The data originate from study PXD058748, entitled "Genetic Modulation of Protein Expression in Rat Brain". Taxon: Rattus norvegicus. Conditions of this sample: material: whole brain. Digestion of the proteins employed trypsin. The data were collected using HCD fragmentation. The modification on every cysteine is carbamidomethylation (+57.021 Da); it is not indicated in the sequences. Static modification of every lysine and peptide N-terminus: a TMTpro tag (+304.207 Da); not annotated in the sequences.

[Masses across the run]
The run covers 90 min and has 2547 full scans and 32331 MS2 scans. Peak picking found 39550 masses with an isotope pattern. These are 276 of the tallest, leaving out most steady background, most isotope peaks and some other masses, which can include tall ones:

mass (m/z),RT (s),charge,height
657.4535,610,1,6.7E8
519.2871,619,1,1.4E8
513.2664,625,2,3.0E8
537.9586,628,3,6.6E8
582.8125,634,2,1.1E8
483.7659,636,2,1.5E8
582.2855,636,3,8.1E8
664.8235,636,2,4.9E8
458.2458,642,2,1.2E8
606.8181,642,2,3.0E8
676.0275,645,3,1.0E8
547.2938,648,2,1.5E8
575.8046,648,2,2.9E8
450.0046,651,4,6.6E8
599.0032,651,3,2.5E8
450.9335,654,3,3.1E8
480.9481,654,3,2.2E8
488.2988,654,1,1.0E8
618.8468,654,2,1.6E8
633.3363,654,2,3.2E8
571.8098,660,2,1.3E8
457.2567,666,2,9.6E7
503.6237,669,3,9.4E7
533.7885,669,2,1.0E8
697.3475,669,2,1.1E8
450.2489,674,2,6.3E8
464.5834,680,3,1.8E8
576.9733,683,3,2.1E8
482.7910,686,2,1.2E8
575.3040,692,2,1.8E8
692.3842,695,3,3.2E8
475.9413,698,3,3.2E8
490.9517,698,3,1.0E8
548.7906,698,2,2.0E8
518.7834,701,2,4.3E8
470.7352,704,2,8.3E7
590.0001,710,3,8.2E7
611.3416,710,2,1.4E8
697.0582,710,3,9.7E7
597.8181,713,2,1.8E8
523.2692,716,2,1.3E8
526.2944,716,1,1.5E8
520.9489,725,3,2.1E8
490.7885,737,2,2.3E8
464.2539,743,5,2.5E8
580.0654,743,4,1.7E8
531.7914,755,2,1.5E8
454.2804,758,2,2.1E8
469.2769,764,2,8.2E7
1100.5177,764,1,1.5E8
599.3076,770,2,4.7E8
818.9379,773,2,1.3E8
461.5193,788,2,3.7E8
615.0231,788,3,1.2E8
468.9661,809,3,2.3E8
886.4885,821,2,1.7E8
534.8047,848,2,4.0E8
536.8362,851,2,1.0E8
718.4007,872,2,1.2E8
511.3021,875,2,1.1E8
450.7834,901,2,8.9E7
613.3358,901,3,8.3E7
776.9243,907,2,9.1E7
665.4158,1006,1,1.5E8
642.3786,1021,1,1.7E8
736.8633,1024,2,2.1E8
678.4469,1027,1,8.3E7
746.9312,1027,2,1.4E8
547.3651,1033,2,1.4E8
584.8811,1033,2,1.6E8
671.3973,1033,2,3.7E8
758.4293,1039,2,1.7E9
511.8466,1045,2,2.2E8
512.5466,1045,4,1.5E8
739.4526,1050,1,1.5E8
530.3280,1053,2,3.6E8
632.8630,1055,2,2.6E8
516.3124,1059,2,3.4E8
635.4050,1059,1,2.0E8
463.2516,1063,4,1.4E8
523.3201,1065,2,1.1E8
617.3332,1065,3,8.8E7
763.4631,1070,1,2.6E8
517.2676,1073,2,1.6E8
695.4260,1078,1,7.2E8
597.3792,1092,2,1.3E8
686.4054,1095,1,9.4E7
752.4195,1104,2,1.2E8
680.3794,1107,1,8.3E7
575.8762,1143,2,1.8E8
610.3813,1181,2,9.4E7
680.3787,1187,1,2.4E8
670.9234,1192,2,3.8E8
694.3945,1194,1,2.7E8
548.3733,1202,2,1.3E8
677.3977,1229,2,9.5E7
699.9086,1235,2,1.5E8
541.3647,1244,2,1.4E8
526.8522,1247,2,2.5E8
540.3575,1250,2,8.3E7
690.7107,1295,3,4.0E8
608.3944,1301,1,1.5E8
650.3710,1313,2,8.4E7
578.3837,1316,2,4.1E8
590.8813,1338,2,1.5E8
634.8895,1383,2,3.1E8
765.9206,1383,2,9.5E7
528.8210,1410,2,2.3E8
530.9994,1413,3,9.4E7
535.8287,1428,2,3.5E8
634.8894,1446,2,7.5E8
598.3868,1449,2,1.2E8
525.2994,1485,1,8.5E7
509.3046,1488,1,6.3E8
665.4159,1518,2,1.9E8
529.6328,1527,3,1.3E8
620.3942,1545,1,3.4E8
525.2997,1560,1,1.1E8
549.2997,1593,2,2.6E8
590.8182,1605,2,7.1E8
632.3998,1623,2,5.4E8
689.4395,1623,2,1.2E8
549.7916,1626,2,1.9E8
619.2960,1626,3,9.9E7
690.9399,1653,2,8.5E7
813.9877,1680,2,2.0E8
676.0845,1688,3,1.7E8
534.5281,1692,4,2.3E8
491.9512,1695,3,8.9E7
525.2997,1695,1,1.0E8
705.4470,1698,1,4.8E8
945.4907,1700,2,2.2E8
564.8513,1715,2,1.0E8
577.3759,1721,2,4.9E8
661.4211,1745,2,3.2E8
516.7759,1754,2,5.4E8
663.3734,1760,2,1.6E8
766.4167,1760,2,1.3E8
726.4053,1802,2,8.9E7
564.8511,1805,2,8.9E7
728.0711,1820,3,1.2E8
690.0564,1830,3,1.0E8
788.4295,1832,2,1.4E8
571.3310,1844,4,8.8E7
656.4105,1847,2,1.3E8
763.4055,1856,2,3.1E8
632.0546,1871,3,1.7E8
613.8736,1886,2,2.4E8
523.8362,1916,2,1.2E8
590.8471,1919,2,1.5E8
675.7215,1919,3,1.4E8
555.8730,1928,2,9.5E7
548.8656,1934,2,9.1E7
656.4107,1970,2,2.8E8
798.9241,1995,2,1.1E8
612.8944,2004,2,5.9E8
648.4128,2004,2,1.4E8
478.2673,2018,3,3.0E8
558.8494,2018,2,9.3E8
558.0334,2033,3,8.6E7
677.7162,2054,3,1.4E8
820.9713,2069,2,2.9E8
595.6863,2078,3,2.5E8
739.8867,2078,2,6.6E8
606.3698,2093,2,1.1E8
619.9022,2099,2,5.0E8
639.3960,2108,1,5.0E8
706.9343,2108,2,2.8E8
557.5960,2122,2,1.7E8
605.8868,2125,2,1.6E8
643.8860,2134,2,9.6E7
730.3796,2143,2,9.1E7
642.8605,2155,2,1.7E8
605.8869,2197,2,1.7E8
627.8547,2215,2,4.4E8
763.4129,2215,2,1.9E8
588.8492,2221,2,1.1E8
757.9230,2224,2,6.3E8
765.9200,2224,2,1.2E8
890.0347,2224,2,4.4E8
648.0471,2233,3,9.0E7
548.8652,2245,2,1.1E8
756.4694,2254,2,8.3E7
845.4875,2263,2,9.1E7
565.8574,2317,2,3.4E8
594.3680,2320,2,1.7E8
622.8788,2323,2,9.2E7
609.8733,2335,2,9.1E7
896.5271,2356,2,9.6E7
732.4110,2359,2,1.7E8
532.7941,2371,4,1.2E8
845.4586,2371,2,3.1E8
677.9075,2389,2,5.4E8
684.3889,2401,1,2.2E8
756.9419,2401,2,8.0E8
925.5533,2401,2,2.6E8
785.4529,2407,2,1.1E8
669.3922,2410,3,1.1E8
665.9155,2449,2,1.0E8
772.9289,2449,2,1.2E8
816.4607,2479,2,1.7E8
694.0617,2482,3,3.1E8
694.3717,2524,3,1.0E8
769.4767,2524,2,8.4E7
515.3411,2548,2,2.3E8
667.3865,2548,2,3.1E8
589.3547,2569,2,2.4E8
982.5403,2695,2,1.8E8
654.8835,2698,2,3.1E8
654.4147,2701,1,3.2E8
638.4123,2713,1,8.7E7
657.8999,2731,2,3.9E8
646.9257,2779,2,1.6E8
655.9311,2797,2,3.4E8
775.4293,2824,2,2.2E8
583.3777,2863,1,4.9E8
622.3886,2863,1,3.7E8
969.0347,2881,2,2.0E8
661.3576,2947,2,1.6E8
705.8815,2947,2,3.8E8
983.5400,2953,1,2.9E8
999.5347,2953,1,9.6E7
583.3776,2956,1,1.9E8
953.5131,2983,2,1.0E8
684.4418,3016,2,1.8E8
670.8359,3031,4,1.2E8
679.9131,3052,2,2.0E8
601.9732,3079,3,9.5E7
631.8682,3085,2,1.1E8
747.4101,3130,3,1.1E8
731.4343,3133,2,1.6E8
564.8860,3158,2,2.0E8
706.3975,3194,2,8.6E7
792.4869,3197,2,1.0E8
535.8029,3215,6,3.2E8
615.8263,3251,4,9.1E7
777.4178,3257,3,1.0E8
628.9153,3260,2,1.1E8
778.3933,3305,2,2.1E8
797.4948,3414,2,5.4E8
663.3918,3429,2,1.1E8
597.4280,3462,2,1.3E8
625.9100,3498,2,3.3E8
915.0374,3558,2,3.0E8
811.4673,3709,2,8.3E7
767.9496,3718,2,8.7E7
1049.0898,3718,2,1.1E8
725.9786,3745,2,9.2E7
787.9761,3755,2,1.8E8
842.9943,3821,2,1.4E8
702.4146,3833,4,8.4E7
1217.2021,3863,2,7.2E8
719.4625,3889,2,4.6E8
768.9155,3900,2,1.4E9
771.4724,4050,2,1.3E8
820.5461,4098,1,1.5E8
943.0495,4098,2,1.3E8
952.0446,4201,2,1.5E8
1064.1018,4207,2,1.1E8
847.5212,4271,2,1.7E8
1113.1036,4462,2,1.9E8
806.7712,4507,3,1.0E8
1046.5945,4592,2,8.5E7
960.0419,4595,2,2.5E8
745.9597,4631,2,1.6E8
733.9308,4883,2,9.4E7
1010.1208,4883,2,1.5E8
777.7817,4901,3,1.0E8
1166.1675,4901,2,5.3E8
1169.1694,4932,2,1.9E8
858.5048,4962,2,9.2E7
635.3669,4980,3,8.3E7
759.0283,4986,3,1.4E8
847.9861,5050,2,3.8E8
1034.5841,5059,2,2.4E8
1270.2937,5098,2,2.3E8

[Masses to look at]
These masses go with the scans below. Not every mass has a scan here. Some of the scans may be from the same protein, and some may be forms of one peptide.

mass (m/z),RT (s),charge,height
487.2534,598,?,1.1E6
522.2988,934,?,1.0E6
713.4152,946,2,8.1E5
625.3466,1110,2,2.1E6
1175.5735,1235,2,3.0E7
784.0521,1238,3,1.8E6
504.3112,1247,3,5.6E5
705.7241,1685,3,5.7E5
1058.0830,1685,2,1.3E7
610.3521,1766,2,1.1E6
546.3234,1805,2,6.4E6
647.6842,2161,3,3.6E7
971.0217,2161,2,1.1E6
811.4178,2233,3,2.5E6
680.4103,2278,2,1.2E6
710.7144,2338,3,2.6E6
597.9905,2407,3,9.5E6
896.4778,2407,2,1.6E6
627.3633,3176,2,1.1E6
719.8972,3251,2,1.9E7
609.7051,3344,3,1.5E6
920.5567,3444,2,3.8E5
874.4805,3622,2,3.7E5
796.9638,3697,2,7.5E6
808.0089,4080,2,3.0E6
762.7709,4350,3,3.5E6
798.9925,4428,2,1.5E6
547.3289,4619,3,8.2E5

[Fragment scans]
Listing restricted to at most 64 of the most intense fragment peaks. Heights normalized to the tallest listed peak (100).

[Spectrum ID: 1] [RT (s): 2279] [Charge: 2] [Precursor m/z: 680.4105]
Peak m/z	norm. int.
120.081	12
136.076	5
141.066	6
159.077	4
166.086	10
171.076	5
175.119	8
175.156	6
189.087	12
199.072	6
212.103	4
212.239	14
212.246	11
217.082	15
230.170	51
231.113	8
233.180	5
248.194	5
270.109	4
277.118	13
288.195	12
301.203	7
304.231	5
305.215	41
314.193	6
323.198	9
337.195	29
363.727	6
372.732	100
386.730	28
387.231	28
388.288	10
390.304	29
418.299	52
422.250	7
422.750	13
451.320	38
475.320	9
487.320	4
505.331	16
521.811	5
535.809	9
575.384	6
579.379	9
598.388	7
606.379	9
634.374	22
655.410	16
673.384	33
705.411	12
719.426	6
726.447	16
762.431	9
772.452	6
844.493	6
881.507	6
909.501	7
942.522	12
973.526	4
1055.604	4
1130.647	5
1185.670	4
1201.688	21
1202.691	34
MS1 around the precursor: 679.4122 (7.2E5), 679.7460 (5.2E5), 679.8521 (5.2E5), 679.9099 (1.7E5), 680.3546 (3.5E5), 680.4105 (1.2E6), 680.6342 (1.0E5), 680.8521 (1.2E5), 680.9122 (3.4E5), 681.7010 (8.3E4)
Match: LSEAGFK 0.99
From: WD repeat domain 47 (Wdr47, G3V9M3)
Matched peaks:
  451.320 y1
  598.388 y2
  655.410 y3
  726.447 y4
  363.727 y4²⁺
  942.522 y6
  418.299 b1
  505.331 b2
  634.374 b3
  705.411 b4
  762.431 b5
  909.501 b6
  487.320 b2-H2O
  390.304 a1
  606.379 a3
  881.507 a6
  120.081 Imm-F
  305.215 tag ion

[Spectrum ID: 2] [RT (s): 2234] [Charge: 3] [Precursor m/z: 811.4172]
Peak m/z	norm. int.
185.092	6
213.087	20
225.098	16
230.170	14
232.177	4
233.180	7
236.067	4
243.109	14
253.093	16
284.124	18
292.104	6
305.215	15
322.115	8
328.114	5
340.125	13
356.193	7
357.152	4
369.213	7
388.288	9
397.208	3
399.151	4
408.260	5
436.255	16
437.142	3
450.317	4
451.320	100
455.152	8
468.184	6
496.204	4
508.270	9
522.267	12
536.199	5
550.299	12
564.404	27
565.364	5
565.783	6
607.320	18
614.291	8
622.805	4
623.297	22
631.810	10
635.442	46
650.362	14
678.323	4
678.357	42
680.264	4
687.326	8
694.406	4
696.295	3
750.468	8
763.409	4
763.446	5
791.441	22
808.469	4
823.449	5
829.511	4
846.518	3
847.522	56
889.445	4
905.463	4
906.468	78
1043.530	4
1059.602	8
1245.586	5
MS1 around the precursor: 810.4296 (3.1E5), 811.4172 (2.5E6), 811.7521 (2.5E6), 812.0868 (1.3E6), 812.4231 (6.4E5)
Match: MNGALDHSDQPDPDAIK 0.99
From: CUGBP Elav-like family member 2 (Celf2, Q792H5)
Matched peaks:
  451.320 y1
  564.404 y2
  635.442 y3
  750.468 y4
  847.522 y5
  1059.602 y7
  436.255 b1
  550.299 b2
  607.320 b3
  678.357 b4
  791.441 b5
  906.468 b6
  1043.530 b7
  522.267 b7²⁺
  565.783 b8²⁺
  1245.586 b9
  623.297 b9²⁺
  687.326 b10²⁺
  829.511 y5-H2O
  889.445 b6-NH3
  614.291 b9-H2O²⁺
  678.323 b10-H2O²⁺
  408.260 a1
  650.362 a4
  763.446 a5
  185.092 internal PD-CO
  213.087 internal PD
  225.098 internal HS
  243.109 internal NGA
  253.093 internal DH
  284.124 internal PDA
  322.115 internal DHS-H2O
  328.114 internal DPD
  340.125 internal DHS
  356.193 internal NGAL
  397.208 internal PDAI
  399.151 internal DPDA
  455.152 internal DHSD
  468.184 internal HSDQ
  496.204 internal PDPDA
  305.215 tag ion

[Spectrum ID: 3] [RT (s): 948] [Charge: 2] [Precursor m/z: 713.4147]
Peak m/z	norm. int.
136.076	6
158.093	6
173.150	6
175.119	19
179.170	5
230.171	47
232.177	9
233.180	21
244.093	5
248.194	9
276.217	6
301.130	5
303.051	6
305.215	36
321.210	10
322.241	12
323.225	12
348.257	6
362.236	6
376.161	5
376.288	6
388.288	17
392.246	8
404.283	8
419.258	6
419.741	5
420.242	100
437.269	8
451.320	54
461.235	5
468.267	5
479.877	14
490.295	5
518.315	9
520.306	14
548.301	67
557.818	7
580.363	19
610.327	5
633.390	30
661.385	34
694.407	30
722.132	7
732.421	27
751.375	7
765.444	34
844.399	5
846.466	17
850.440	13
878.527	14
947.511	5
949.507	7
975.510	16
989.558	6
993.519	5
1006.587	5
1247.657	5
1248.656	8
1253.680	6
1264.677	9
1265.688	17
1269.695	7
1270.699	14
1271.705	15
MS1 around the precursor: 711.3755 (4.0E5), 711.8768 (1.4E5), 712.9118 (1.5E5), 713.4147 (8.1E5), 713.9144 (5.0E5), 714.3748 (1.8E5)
Match: DQIANEK 0.99
From: Family with sequence similarity 13, member A (Fam13a, D3ZA02)
Matched peaks:
  451.320 y1
  580.363 y2
  694.407 y3
  765.444 y4
  878.527 y5
  1006.587 y6
  420.242 b1
  548.301 b2
  661.385 b3
  732.421 b4
  846.466 b5
  975.510 b6
  989.558 y6-NH3
  392.246 a1
  520.306 a2
  633.390 a3
  947.511 a6
  244.093 internal NE
  305.215 tag ion

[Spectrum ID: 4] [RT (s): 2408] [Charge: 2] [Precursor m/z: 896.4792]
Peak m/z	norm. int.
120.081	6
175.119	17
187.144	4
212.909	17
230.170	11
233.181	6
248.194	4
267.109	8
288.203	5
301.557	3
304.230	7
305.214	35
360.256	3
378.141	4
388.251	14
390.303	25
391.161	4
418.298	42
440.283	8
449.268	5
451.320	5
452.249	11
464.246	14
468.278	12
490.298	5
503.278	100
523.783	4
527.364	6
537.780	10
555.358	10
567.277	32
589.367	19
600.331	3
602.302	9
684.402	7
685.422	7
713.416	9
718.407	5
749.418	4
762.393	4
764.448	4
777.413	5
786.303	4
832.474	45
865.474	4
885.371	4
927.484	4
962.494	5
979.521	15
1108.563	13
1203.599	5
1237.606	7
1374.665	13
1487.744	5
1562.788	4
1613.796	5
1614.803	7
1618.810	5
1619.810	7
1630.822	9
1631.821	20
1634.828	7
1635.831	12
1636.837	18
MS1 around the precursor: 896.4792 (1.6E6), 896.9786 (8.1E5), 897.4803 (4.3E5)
Match: LHEENFEVTTLR 0.99
From: CCA tRNA nucleotidyltransferase 1, mitochondrial (Trnt1, Q4VBH2)
Matched peaks:
  175.119 y1
  288.203 y2
  490.298 y4
  589.367 y5
  718.407 y6
  865.474 y7
  979.521 y8
  1108.563 y9
  1237.606 y10
  1374.665 y11
  418.298 b1
  555.358 b2
  684.402 b3
  927.484 b5
  537.780 b6²⁺
  1203.599 b7
  602.302 b7²⁺
  962.494 y8-NH3
  1487.744 b10-NH3
  390.303 a1
  527.364 a2
  391.161 internal ENF
  120.081 Imm-F
  305.214 tag ion

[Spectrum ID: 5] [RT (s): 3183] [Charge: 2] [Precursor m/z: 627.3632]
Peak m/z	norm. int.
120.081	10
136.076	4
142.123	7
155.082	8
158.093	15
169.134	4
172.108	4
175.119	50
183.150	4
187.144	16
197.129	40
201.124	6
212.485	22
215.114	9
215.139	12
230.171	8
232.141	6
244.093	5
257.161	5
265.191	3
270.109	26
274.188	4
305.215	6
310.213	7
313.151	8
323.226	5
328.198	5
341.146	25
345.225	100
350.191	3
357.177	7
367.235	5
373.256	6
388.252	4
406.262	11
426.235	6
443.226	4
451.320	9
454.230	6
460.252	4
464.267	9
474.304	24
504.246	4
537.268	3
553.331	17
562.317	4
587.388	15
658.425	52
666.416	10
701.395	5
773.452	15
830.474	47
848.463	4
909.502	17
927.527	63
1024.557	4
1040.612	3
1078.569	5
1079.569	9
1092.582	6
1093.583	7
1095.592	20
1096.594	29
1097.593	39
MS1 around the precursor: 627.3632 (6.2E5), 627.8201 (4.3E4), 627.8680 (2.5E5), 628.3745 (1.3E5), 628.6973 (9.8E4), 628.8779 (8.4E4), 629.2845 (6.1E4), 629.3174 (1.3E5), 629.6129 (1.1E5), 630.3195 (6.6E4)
Match: TFLQDLGR 0.99
From: Etoposide-induced protein 2.4 homolog (Ei24, Q4KM77)
Matched peaks:
  175.119 y1
  232.141 y2
  345.225 y3
  460.252 y4
  701.395 y6
  848.463 y7
  406.262 b1
  553.331 b2
  666.416 b3
  909.502 b5
  158.093 y1-NH3
  215.114 y2-NH3
  328.198 y3-NH3
  443.226 y4-NH3
  357.177 internal LQD
  504.246 internal FLQD
  120.081 Imm-F
  305.215 tag ion

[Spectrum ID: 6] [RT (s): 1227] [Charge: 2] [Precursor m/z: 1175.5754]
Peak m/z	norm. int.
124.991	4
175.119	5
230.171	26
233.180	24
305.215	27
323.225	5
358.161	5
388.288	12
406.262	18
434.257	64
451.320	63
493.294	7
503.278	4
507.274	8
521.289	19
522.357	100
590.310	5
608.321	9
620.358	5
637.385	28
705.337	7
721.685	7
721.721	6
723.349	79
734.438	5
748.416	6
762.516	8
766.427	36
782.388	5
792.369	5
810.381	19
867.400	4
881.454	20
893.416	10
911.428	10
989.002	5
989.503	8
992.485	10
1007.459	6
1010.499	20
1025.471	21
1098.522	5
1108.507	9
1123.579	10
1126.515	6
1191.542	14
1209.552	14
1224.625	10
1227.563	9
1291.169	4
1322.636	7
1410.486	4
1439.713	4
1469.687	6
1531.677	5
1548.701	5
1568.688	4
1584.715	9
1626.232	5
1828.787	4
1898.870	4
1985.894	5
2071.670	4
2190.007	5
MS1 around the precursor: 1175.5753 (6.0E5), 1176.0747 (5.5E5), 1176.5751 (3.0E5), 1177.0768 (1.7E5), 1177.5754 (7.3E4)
Match: ESSDSTNTTIEDEDAK 0.99
From: Calcium/calmodulin-dependent protein kinase type II subunit beta (Camk2b, P08413)
Matched peaks:
  451.320 y1
  522.357 y2
  637.385 y3
  766.427 y4
  881.454 y5
  1010.499 y6
  1123.579 y7
  1224.625 y8
  1439.713 y10
  434.257 b1
  521.289 b2
  608.321 b3
  723.349 b4
  810.381 b5
  911.428 b6
  1025.471 b7
  1126.515 b8
  1227.563 b9
  1469.687 b11
  1584.715 b12
  1828.787 b14
  620.358 y3-NH3
  748.416 y4-H2O
  992.485 y6-H2O
  1898.870 y15-H2O
  503.278 b2-H2O
  590.310 b3-H2O
  705.337 b4-H2O
  792.369 b5-H2O
  893.416 b6-H2O
  1007.459 b7-H2O
  1108.507 b8-H2O
  1209.552 b9-H2O
  1322.636 b10-H2O
  406.262 a1
  493.294 a2
  782.388 a5
  1098.522 a8
  358.161 internal IED
  305.215 tag ion

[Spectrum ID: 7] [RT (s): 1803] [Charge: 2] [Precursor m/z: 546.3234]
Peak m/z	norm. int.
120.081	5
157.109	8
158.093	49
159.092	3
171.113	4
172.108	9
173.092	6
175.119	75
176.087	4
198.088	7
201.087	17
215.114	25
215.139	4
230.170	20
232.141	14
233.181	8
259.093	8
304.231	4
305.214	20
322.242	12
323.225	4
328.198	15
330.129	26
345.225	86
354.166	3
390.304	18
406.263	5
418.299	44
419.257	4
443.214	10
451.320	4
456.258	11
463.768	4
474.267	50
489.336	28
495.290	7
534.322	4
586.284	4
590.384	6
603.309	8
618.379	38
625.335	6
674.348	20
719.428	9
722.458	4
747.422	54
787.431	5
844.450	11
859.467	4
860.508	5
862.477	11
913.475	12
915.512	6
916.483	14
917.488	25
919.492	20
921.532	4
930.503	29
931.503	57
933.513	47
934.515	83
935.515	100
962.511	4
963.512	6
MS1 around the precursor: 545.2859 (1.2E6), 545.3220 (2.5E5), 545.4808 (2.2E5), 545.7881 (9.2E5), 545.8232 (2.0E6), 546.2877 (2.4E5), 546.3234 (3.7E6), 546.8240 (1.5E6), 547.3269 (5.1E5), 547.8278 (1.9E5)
Match: LAEELGR 0.85 or IAEELGR 0.10
The I/L forms fit the peaks equally well.
From: CAP-Gly domain-containing linker protein 1 (Clip1, Q9JK25) (or a close relative)
Matched peaks (first sequence):
  175.119 y1
  232.141 y2
  345.225 y3
  474.267 y4
  603.309 y5
  674.348 y6
  418.299 b1
  489.336 b2
  618.379 b3
  747.422 b4
  860.508 b5
  157.109 y1-H2O
  158.093 y1-NH3
  215.114 y2-NH3
  328.198 y3-NH3
  456.258 y4-H2O
  586.284 y5-NH3
  390.304 a1
  590.384 a3
  719.428 a4
  171.113 internal LG
  173.092 internal AE-CO
  201.087 internal AE
  259.093 internal EE
  330.129 internal AEE
  443.214 internal AEEL
  305.214 tag ion

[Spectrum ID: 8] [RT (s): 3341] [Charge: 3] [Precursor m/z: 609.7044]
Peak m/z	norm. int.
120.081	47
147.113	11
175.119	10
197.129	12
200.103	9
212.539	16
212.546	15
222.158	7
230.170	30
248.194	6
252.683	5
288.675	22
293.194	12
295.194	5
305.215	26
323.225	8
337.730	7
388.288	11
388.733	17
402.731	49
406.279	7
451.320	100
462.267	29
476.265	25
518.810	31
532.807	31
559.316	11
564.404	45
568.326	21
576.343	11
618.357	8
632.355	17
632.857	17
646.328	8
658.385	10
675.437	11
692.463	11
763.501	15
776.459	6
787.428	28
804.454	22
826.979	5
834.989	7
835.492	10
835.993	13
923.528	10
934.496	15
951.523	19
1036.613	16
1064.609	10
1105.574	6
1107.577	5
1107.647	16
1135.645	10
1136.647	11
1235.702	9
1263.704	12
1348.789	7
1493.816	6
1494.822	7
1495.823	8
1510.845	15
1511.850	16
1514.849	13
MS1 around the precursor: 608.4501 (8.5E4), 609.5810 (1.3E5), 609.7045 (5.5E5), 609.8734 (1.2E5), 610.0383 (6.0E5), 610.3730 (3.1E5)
Match: RDVEFLAQLK 0.99
From: Phosphatidylinositol 5-phosphate 4-kinase type-2 beta (Pip4k2b, O88377)
Matched peaks:
  451.320 y1
  564.404 y2
  692.463 y3
  763.501 y4
  576.343 b2
  288.675 b2²⁺
  804.454 b4
  402.731 b4²⁺
  951.523 b5
  476.265 b5²⁺
  1064.609 b6
  532.807 b6²⁺
  1135.645 b7
  568.326 b7²⁺
  1263.704 b8
  632.355 b8²⁺
  675.437 y3-NH3
  1348.789 y9-H2O
  559.316 b2-NH3
  658.385 b3-NH3
  787.428 b4-NH3
  934.496 b5-NH3
  776.459 a4
  923.528 a5
  1036.613 a6
  1107.647 a7
  1235.702 a8
  200.103 internal AQ
  120.081 Imm-F
  305.215 tag ion
  632.857 b8²⁺+i
  1136.647 b7+i

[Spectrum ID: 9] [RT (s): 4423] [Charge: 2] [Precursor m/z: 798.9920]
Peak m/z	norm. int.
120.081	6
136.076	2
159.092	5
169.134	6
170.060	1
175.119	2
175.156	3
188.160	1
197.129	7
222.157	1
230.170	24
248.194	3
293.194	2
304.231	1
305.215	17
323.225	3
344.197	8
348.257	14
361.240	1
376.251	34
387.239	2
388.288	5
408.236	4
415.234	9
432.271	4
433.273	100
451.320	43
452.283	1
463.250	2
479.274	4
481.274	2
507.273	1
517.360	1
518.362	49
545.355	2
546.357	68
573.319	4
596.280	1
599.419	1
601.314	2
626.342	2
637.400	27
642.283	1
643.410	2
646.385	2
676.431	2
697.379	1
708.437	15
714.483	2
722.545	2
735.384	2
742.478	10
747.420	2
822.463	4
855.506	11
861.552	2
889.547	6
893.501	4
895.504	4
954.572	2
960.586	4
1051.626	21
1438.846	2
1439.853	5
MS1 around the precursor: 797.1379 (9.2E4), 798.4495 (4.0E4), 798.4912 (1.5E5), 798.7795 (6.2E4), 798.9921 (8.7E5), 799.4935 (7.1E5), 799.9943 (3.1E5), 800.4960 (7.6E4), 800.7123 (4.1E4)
Match: AGIPVFAWK 0.99
From: Adenosylhomocysteinase (Ahcy, P10760)
Matched peaks:
  451.320 y1
  637.400 y2
  708.437 y3
  855.506 y4
  954.572 y5
  1051.626 y6
  376.251 b1
  433.273 b2
  546.357 b3
  643.410 b4
  742.478 b5
  889.547 b6
  960.586 b7
  348.257 a1
  518.362 a3
  714.483 a5
  861.552 a6
  169.134 internal PV-CO
  197.129 internal PV
  344.197 internal PVF
  415.234 internal PVFA
  601.314 internal PVFAW
  120.081 Imm-F
  159.092 Imm-W
  305.215 tag ion

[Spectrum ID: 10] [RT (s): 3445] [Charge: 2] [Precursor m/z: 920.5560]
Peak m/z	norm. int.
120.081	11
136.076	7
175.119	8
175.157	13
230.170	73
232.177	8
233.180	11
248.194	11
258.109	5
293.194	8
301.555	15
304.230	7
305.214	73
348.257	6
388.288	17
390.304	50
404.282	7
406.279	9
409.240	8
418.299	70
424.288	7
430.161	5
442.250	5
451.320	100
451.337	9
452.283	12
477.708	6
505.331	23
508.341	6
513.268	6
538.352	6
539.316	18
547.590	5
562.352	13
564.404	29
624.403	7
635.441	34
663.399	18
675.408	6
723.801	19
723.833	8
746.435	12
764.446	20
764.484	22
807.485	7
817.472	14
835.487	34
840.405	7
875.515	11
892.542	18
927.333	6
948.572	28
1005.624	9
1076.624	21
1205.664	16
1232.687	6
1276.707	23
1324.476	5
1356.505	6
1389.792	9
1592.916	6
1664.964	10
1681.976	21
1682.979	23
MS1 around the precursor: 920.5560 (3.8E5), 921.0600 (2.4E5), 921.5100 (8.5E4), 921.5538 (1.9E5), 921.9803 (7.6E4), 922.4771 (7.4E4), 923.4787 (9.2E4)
Match: ISGTTALQEALK 0.99
From: CAP-Gly domain-containing linker protein 1 (Clip1, Q9JK25) (or a close relative)
Matched peaks:
  451.320 y1
  564.404 y2
  635.441 y3
  764.484 y4
  892.542 y5
  1005.624 y6
  418.299 b1
  505.331 b2
  562.352 b3
  663.399 b4
  764.446 b5
  835.487 b6
  948.572 b7
  1076.624 b8
  1205.664 b9
  1276.707 b10
  1389.792 b11
  875.515 y5-NH3
  746.435 b5-H2O
  817.472 b6-H2O
  390.304 a1
  807.485 a6
  258.109 internal QE
  305.214 tag ion

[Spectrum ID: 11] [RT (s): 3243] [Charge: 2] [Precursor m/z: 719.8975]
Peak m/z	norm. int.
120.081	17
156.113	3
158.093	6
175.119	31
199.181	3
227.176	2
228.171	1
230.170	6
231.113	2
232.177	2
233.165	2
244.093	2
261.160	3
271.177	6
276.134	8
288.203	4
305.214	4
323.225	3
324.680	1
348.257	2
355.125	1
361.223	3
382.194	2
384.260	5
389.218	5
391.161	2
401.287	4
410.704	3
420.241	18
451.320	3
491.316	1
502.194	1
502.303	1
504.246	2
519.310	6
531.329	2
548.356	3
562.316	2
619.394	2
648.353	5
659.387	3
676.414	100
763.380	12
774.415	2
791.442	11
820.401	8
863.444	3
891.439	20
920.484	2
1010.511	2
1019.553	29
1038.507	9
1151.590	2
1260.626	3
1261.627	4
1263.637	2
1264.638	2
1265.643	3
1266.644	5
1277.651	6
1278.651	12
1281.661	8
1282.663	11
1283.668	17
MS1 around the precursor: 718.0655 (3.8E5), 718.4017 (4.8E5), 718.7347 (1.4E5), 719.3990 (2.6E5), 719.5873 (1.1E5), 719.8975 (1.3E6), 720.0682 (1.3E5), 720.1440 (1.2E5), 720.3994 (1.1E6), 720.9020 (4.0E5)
Match: DVEDGAFLLR 0.99
From: Enhancer trap locus 4 (Etl4, A0A8I6GEH8)
Matched peaks:
  175.119 y1
  288.203 y2
  401.287 y3
  548.356 y4
  619.394 y5
  676.414 y6
  791.442 y7
  920.484 y8
  1019.553 y9
  420.241 b1
  519.310 b2
  648.353 b3
  763.380 b4
  820.401 b5
  891.439 b6
  1038.507 b7
  1151.590 b8
  158.093 y1-NH3
  271.177 y2-NH3
  384.260 y3-NH3
  531.329 y4-NH3
  659.387 y6-NH3
  774.415 y7-NH3
  491.316 a2
  863.444 a6
  1010.511 a7
  199.181 internal LL-CO
  227.176 internal LL
  233.165 internal FL-CO
  244.093 internal DGA
  261.160 internal FL
  276.134 internal GAF
  389.218 internal GAFL
  391.161 internal DGAF
  120.081 Imm-F
  305.214 tag ion

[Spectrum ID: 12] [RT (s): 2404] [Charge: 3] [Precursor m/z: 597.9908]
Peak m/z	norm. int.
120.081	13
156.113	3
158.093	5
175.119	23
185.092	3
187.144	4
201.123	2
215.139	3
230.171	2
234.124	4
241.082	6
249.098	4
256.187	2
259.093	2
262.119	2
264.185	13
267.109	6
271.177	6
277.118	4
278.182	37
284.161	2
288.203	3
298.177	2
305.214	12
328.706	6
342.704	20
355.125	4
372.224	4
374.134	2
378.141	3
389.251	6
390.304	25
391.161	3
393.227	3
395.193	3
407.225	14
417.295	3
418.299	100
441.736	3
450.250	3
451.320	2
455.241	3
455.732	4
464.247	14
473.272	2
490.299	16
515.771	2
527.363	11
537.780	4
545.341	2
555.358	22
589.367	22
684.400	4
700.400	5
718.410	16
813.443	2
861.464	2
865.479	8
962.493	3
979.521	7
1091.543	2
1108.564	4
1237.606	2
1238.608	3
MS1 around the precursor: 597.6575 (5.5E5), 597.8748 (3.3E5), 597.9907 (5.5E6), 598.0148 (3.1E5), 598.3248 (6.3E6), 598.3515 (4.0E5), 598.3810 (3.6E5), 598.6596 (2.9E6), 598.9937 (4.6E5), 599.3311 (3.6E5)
The same neutral mass as scan 4, in a different charge state and at about the same time. The peaks in common include that scan's y2, y4, y5, y6, y7, y8, y9 and y10.
Match: LHEENFEVTTLR 0.99
From: CCA tRNA nucleotidyltransferase 1, mitochondrial (Trnt1, Q4VBH2)
Matched peaks:
  175.119 y1
  288.203 y2
  389.251 y3
  490.299 y4
  589.367 y5
  718.410 y6
  865.479 y7
  979.521 y8
  1108.564 y9
  1237.606 y10
  418.299 b1
  555.358 b2
  278.182 b2²⁺
  684.400 b3
  342.704 b3²⁺
  813.443 b4
  407.225 b4²⁺
  464.247 b5²⁺
  537.780 b6²⁺
  158.093 y1-NH3
  271.177 y2-NH3
  372.224 y3-NH3
  473.272 y4-NH3
  700.400 y6-H2O
  962.493 y8-NH3
  1091.543 y9-NH3
  455.241 b5-H2O²⁺
  455.732 b5-NH3²⁺
  390.304 a1
  527.363 a2
  187.144 internal TL-CO
  201.123 internal VT
  215.139 internal TL
  234.124 internal NF-CO
  241.082 internal EE-H2O
  249.098 internal HE-H2O
  259.093 internal EE
  262.119 internal NF
  267.109 internal HE
  277.118 internal FE
  391.161 internal ENF
  120.081 Imm-F
  305.214 tag ion
  1238.608 y10+i

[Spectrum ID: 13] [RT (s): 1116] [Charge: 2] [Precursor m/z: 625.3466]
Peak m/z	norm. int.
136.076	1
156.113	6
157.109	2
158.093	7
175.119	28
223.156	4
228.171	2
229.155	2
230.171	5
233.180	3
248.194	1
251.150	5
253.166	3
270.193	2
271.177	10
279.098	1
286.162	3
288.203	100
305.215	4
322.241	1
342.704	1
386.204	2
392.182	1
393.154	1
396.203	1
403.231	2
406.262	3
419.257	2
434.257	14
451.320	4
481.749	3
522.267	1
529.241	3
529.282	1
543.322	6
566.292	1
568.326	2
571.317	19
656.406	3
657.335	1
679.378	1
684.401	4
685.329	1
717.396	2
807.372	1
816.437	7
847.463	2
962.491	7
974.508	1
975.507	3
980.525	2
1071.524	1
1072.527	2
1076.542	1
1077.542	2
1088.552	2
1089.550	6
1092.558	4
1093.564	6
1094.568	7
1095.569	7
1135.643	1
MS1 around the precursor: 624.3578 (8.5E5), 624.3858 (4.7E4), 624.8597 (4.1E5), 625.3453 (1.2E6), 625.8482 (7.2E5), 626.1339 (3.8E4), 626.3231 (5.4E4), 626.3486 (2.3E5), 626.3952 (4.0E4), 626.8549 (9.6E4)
Match: EHIYDLR 0.99
From: Clathrin interactor 1 (Clint1, A0A0G2JW94)
Matched peaks:
  175.119 y1
  288.203 y2
  403.231 y3
  566.292 y4
  679.378 y5
  816.437 y6
  434.257 b1
  571.317 b2
  684.401 b3
  847.463 b4
  962.491 b5
  481.749 b5²⁺
  157.109 y1-H2O
  158.093 y1-NH3
  270.193 y2-H2O
  271.177 y2-NH3
  386.204 y3-NH3
  529.282 b6-H2O²⁺
  406.262 a1
  543.322 a2
  656.406 a3
  223.156 internal HI-CO
  251.150 internal HI
  279.098 internal YD
  392.182 internal IYD
  529.241 internal HIYD
  136.076 Imm-Y
  305.215 tag ion

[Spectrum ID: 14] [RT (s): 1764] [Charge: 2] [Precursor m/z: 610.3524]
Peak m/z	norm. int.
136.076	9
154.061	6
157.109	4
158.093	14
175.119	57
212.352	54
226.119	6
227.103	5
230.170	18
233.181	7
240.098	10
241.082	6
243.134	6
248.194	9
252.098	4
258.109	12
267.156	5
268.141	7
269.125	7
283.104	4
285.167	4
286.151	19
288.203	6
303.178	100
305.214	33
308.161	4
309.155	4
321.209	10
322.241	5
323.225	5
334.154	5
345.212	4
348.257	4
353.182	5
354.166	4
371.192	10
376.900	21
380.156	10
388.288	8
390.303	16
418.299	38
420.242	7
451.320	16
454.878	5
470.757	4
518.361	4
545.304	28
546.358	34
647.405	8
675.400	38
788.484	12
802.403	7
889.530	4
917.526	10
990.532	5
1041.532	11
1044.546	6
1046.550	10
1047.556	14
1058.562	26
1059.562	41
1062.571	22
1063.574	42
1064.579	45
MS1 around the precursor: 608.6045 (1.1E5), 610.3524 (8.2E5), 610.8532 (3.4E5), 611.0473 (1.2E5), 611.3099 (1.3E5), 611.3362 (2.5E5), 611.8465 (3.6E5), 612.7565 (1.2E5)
Match: LQELEQR 0.80 or another sequence or form 0.20
From: A-kinase anchoring protein 17A (Akap17a, F1MAF2), if the peptide is right
Matched peaks:
  175.119 y1
  303.178 y2
  545.304 y4
  802.403 y6
  418.299 b1
  546.358 b2
  675.400 b3
  788.484 b4
  917.526 b5
  157.109 y1-H2O
  158.093 y1-NH3
  285.167 y2-H2O
  286.151 y2-NH3
  390.303 a1
  518.361 a2
  647.405 a3
  889.530 a5
  353.182 internal QEL-H2O
  371.192 internal QEL
  305.214 tag ion

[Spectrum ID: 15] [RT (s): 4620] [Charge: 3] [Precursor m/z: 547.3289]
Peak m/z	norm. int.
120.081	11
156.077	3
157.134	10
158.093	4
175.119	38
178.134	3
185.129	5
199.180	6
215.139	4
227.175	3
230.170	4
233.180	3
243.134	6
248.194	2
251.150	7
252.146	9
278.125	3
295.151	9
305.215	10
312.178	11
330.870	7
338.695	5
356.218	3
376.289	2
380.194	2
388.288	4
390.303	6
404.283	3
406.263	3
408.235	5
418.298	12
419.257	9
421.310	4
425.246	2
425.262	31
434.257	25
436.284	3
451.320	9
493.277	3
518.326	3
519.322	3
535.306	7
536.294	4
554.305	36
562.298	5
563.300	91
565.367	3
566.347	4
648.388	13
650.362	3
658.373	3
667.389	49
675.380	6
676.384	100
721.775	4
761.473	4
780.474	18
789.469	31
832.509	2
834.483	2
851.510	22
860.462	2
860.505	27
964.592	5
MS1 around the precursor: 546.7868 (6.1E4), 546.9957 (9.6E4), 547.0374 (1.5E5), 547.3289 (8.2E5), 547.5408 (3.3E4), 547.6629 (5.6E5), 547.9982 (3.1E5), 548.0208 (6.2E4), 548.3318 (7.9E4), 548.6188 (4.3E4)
Match: EELLAILELHR 0.99
From: Two pore calcium channel protein 1 (Tpcn1, Q9WTN5)
Matched peaks:
  175.119 y1
  312.178 y2
  425.262 y3
  554.305 y4
  667.389 y5
  780.474 y6
  851.510 y7
  964.592 y8
  434.257 b1
  563.300 b2
  676.384 b3
  789.469 b4
  860.505 b5
  158.093 y1-NH3
  295.151 y2-NH3
  408.235 y3-NH3
  536.294 y4-H2O
  650.362 y5-NH3
  834.483 y7-NH3
  658.373 b3-H2O
  406.263 a1
  535.306 a2
  648.388 a3
  761.473 a4
  832.509 a5
  157.134 internal LA-CO
  185.129 internal LA
  199.180 internal LL-CO
  215.139 internal EL-CO
  227.175 internal LL
  243.134 internal EL
  251.150 internal LH
  356.218 internal ELL
  380.194 internal ELH
  493.277 internal LELH
  305.215 tag ion

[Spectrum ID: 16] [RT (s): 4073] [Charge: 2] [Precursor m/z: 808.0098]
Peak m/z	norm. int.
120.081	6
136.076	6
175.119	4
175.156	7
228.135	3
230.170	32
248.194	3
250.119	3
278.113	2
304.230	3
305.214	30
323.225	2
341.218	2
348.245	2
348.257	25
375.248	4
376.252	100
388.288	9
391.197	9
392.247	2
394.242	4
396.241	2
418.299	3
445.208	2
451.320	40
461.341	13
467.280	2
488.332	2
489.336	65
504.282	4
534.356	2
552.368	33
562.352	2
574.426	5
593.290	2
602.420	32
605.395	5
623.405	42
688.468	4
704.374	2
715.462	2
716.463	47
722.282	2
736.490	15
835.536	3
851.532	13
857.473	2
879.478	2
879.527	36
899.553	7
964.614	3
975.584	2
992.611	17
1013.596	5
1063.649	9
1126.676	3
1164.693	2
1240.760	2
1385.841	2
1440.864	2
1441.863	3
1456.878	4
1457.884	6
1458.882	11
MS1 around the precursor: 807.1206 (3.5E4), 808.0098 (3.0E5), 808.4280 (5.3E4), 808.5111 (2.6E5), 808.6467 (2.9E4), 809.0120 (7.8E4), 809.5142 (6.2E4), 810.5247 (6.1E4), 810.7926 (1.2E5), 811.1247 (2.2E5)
Match: AILNYIATK 0.99
From: Glutathione S-transferase alpha-1 (Gsta1, P00502) (or a close relative)
Matched peaks:
  451.320 y1
  552.368 y2
  623.405 y3
  736.490 y4
  899.553 y5
  1013.596 y6
  1126.676 y7
  376.252 b1
  489.336 b2
  602.420 b3
  716.463 b4
  879.527 b5
  992.611 b6
  1063.649 b7
  1164.693 b8
  534.356 y2-H2O
  605.395 y3-H2O
  975.584 b6-NH3
  348.257 a1
  461.341 a2
  574.426 a3
  688.468 a4
  851.532 a5
  964.614 a6
  228.135 internal LN
  250.119 internal NY-CO
  278.113 internal NY
  341.218 internal ILN
  391.197 internal LNY
  504.282 internal ILNY
  136.076 Imm-Y
  305.214 tag ion

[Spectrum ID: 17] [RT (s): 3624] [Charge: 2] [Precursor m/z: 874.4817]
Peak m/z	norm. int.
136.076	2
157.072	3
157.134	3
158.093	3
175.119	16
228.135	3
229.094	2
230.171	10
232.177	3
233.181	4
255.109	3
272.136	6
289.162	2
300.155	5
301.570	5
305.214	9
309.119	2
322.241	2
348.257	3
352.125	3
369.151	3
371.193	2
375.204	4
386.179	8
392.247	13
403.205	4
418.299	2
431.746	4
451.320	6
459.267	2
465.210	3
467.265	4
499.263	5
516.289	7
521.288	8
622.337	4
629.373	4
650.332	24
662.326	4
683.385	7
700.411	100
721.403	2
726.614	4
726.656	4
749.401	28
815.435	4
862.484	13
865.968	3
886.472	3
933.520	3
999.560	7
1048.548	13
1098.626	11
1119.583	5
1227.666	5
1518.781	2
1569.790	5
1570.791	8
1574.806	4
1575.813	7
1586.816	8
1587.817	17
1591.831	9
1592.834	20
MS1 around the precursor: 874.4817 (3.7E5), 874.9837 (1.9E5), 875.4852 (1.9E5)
Match: SEEVIADAILNNR 0.99
From: SPG11 vesicle trafficking associated, spatacsin (Spg11, A0A0G2JZP7)
Matched peaks:
  175.119 y1
  289.162 y2
  403.205 y3
  516.289 y4
  629.373 y5
  700.411 y6
  815.435 y7
  886.472 y8
  999.560 y9
  1098.626 y10
  1227.666 y11
  392.247 b1
  521.288 b2
  650.332 b3
  749.401 b4
  862.484 b5
  933.520 b6
  1048.548 b7
  1119.583 b8
  158.093 y1-NH3
  272.136 y2-NH3
  386.179 y3-NH3
  499.263 y4-NH3
  683.385 y6-NH3
  622.337 a3
  721.403 a4
  865.968 precursor-NH3²⁺
  228.135 internal LN
  229.094 internal NN
  300.155 internal IAD
  371.193 internal IADA
  305.214 tag ion

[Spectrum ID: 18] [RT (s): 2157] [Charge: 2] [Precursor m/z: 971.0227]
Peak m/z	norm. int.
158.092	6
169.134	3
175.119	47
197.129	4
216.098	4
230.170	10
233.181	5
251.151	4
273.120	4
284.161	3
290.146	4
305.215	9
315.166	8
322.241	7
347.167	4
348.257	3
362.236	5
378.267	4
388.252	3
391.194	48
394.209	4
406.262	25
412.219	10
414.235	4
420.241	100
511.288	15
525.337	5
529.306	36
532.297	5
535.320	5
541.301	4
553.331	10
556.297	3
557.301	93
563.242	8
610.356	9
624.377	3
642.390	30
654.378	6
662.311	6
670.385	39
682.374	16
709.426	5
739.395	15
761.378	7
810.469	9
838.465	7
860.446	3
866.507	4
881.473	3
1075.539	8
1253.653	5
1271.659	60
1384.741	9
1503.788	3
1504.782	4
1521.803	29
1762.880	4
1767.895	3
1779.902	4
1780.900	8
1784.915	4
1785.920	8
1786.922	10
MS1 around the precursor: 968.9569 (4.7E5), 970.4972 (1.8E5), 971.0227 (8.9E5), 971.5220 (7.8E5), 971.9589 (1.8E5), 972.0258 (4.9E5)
Match: DHLPVSQVVVGDTDR 0.99
From: Contactin associated protein 2 (Cntnap2, A0A8I6GH02)
Matched peaks:
  175.119 y1
  290.146 y2
  391.194 y3
  563.242 y5
  662.311 y6
  761.378 y7
  860.446 y8
  1075.539 y10
  1271.659 y12
  1384.741 y13
  1521.803 y14
  420.241 b1
  557.301 b2
  670.385 b3
  866.507 b5
  541.301 b7²⁺
  158.092 y1-NH3
  273.120 y2-NH3
  1253.653 y12-H2O
  1503.788 y14-H2O
  1504.782 y14-NH3
  532.297 b7-H2O²⁺
  529.306 a2
  642.390 a3
  169.134 internal PV-CO
  197.129 internal PV
  216.098 internal SQ
  251.151 internal HL
  284.161 internal PVS
  315.166 internal VSQ
  412.219 internal PVSQ
  414.235 internal VSQV
  511.288 internal PVSQV
  610.356 internal PVSQVV
  305.215 tag ion

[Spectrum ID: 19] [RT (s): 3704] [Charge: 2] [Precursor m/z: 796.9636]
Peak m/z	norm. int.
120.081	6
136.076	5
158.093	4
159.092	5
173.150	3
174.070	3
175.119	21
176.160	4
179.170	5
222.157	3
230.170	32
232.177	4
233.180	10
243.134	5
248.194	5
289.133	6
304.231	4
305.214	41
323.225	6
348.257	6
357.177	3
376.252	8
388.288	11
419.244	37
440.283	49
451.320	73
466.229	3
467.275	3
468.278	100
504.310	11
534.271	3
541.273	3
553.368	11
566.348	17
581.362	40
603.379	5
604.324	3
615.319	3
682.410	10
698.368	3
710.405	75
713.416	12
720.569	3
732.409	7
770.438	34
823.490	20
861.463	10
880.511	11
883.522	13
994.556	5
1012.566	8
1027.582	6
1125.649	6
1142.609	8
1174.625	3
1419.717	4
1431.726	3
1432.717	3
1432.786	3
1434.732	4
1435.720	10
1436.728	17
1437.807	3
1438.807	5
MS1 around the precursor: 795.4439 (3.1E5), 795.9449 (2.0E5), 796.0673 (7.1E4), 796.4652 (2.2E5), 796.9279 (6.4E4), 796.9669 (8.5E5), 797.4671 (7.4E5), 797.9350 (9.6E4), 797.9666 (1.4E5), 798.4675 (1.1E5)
Match: YIEIGFDK 0.99
From: Unconventional myosin-Va (Myo5a, Q9QYF3) (or a close relative)
Matched peaks:
  451.320 y1
  566.348 y2
  713.416 y3
  770.438 y4
  883.522 y5
  1012.566 y6
  1125.649 y7
  468.278 b1
  581.362 b2
  710.405 b3
  823.490 b4
  880.511 b5
  1027.582 b6
  1142.609 b7
  994.556 y6-H2O
  440.283 a1
  553.368 a2
  682.410 a3
  243.134 internal IE
  120.081 Imm-F
  136.076 Imm-Y
  305.214 tag ion

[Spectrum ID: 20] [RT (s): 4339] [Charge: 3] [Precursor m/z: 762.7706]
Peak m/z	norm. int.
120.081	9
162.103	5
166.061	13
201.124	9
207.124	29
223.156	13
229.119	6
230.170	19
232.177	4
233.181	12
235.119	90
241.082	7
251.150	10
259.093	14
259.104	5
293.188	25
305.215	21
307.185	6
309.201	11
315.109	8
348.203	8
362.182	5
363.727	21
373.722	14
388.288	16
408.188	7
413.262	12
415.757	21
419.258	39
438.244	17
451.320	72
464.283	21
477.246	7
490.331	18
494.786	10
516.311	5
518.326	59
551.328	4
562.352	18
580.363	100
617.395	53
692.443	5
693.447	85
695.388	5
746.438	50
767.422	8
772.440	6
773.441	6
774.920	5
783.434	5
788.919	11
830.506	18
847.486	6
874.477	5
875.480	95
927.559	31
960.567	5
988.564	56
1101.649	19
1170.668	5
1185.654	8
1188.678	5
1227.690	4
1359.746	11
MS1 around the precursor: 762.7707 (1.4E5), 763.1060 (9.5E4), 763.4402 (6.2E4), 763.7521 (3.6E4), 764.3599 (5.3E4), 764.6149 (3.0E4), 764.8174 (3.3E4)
Match: NVVEELLSGNPHIEK 0.99
From: Calcineurin B homologous protein 3 (Tesc, A0ABK0LJW1)
Matched peaks:
  451.320 y1
  580.363 y2
  693.447 y3
  830.506 y4
  415.757 y4²⁺
  927.559 y5
  464.283 y5²⁺
  1185.654 y8
  419.258 b1
  518.326 b2
  617.395 b3
  746.438 b4
  875.480 b5
  988.564 b6
  1101.649 b7
  1188.678 b8
  1359.746 b10
  562.352 y2-H2O
  1170.668 b8-H2O
  1227.690 b9-H2O
  788.919 b12-NH3²⁺
  490.331 a2
  847.486 a5
  960.567 a6
  201.124 internal LS
  207.124 internal PH-CO
  223.156 internal HI-CO
  229.119 internal VE
  235.119 internal PH
  241.082 internal EE-H2O
  251.150 internal HI
  259.093 internal EE
  259.104 internal SGN
  348.203 internal PHI
  477.246 internal PHIE
  305.215 tag ion

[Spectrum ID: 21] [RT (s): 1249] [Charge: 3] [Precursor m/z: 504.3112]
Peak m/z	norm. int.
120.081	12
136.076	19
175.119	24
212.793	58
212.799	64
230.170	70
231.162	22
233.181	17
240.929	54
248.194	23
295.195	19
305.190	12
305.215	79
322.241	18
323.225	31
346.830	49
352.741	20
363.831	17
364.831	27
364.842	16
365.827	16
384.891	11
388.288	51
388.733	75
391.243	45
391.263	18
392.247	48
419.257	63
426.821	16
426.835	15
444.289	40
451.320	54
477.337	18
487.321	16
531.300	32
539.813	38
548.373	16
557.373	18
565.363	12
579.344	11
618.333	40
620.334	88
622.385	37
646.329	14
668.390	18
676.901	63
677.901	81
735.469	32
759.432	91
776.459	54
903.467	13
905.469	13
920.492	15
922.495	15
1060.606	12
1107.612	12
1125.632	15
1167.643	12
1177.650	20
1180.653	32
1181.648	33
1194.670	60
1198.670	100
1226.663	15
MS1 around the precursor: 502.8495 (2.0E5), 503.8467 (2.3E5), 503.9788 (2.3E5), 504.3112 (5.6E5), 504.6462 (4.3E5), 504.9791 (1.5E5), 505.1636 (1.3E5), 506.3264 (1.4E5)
Match: RISDLGNK 0.85 or another sequence or form 0.15
From: WD repeat domain 47 (Wdr47, G3V9M3)
Matched peaks:
  451.320 y1
  565.363 y2
  622.385 y3
  735.469 y4
  231.162 b1²⁺
  776.459 b4
  388.733 b4²⁺
  1060.606 b7
  557.373 b2-NH3
  759.432 b4-NH3
  305.215 tag ion

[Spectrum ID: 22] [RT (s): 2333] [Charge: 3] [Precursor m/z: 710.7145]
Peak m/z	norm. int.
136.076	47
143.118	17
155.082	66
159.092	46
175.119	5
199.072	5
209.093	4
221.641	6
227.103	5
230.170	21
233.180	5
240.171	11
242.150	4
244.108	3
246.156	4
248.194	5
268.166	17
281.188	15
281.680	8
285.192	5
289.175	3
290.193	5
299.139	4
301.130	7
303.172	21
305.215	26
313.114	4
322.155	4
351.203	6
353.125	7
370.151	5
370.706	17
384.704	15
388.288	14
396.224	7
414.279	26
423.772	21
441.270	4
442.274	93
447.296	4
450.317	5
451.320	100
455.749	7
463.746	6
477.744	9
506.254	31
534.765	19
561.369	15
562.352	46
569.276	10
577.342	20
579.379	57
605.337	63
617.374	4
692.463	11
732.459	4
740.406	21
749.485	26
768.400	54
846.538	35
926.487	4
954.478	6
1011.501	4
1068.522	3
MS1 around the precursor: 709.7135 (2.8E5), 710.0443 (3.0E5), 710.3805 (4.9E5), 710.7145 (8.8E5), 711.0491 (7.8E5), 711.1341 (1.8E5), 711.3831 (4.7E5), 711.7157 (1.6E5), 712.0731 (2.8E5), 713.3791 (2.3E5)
Match: HYYWGGSEPGIQK 0.99
From: Contactin associated protein 2 (Cntnap2, A0A8I6GH02)
Matched peaks:
  451.320 y1
  579.379 y2
  290.193 y2²⁺
  692.463 y3
  749.485 y4
  846.538 y5
  423.772 y5²⁺
  442.274 b1
  221.641 b1²⁺
  605.337 b2
  303.172 b2²⁺
  768.400 b3
  384.704 b3²⁺
  954.478 b4
  477.744 b4²⁺
  1011.501 b5
  506.254 b5²⁺
  1068.522 b6
  534.765 b6²⁺
  561.369 y2-H2O
  562.352 y2-NH3
  281.680 y2-NH3²⁺
  732.459 y4-NH3
  569.276 b7-H2O²⁺
  414.279 a1
  577.342 a2
  740.406 a3
  926.487 a4
  155.082 internal PG
  209.093 internal EP-H2O
  227.103 internal EP
  242.150 internal IQ
  244.108 internal WG
  268.166 internal PGI
  301.130 internal WGG
  396.224 internal PGIQ
  136.076 Imm-Y
  159.092 Imm-W
  305.215 tag ion

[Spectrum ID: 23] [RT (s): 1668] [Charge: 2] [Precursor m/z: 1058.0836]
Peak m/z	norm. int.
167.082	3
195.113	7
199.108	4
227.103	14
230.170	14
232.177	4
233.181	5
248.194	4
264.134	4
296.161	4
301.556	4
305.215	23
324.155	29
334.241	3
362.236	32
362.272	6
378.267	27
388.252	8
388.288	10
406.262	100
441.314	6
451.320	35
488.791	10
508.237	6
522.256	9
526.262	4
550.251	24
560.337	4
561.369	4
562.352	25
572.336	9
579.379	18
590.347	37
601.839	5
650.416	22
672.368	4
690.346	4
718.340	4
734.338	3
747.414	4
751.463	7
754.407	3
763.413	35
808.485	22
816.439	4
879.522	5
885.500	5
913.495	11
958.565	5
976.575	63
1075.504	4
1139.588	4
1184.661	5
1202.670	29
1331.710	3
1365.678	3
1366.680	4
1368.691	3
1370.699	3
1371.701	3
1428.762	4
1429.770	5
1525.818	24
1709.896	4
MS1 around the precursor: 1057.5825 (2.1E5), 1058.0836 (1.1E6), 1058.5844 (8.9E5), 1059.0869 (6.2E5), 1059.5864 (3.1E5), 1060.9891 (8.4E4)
Match: TPSPPEPEPAGTAQK 0.99
From: Breast carcinoma-amplified sequence 1 homolog (Bcas1, Q3ZB98)
Matched peaks:
  451.320 y1
  579.379 y2
  650.416 y3
  751.463 y4
  808.485 y5
  879.522 y6
  976.575 y7
  488.791 y7²⁺
  1202.670 y9
  601.839 y9²⁺
  1331.710 y10
  1428.762 y11
  1525.818 y12
  763.413 y12²⁺
  1709.896 y14
  406.262 b1
  590.347 b3
  913.495 b6
  1139.588 b8
  561.369 y2-H2O
  958.565 y7-H2O
  1184.661 y9-H2O
  754.407 y12-H2O²⁺
  572.336 b3-H2O
  378.267 a1
  562.352 a3
  885.500 a6
  195.113 internal PP
  199.108 internal PE-CO
  227.103 internal PE
  324.155 internal PPE
  508.237 internal PSPPE
  526.262 internal PAGTAQ
  550.251 internal PPEPE
  305.215 tag ion
  1429.770 y11+i

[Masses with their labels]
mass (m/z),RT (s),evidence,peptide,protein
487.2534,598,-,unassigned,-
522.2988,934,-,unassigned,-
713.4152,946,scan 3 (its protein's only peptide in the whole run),DQIANEK,Fam13a (rests on one peptide)
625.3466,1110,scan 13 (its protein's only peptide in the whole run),EHIYDLR,Clint1 (rests on one peptide)
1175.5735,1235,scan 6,ESSDSTNTTIEDEDAK,Camk2b
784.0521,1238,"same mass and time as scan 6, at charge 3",ESSDSTNTTIEDEDAK,Camk2b
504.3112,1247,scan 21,RISDLGNK,Wdr47
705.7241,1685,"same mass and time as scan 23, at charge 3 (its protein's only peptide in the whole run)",TPSPPEPEPAGTAQK,Bcas1 (rests on one peptide)
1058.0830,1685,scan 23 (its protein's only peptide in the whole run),TPSPPEPEPAGTAQK,Bcas1 (rests on one peptide)
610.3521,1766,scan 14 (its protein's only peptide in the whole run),LQELEQR (uncertain),"Akap17a, if the peptide is right (rests on one peptide)"
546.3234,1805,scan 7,LAEELGR,Clip1 (or a close relative)
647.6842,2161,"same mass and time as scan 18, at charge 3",DHLPVSQVVVGDTDR,Cntnap2
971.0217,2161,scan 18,DHLPVSQVVVGDTDR,Cntnap2
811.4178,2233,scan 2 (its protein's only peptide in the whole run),MNGALDHSDQPDPDAIK,Celf2 (rests on one peptide)
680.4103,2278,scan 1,LSEAGFK,Wdr47
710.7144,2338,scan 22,HYYWGGSEPGIQK,Cntnap2
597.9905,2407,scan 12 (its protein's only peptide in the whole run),LHEENFEVTTLR,Trnt1 (rests on one peptide)
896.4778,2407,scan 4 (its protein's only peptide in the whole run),LHEENFEVTTLR,Trnt1 (rests on one peptide)
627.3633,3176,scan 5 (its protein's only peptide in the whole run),TFLQDLGR,Ei24 (rests on one peptide)
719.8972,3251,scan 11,DVEDGAFLLR,Etl4
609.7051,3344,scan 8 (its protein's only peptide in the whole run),RDVEFLAQLK,Pip4k2b (rests on one peptide)
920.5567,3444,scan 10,ISGTTALQEALK,Clip1 (or a close relative)
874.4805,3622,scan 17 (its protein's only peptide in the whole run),SEEVIADAILNNR,Spg11 (rests on one peptide)
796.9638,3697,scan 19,YIEIGFDK,Myo5a (or a close relative)
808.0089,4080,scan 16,AILNYIATK,Gsta1 (or a close relative)
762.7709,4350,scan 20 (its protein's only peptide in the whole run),NVVEELLSGNPHIEK,Tesc (rests on one peptide)
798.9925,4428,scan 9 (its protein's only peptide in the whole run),AGIPVFAWK,Ahcy (rests on one peptide)
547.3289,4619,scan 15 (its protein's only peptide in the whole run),EELLAILELHR,Tpcn1 (rests on one peptide)

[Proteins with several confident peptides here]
- Scans 1 and 21: 2 peptides of WD repeat domain 47 (Wdr47, G3V9M3). These scans cover residues 189-195 and 337-344 of its 928 residues.
- Scans 7 and 10: 2 peptides of CAP-Gly domain-containing linker protein 1 (Clip1, Q9JK25). These scans cover residues 346-357 and 1055-1061 of its 1320 residues. Each could also come from a close relative.
- Scans 18 and 22: 2 peptides of Contactin associated protein 2 (Cntnap2, A0A8I6GH02). These scans cover residues 715-727 and 763-777 of its 1332 residues.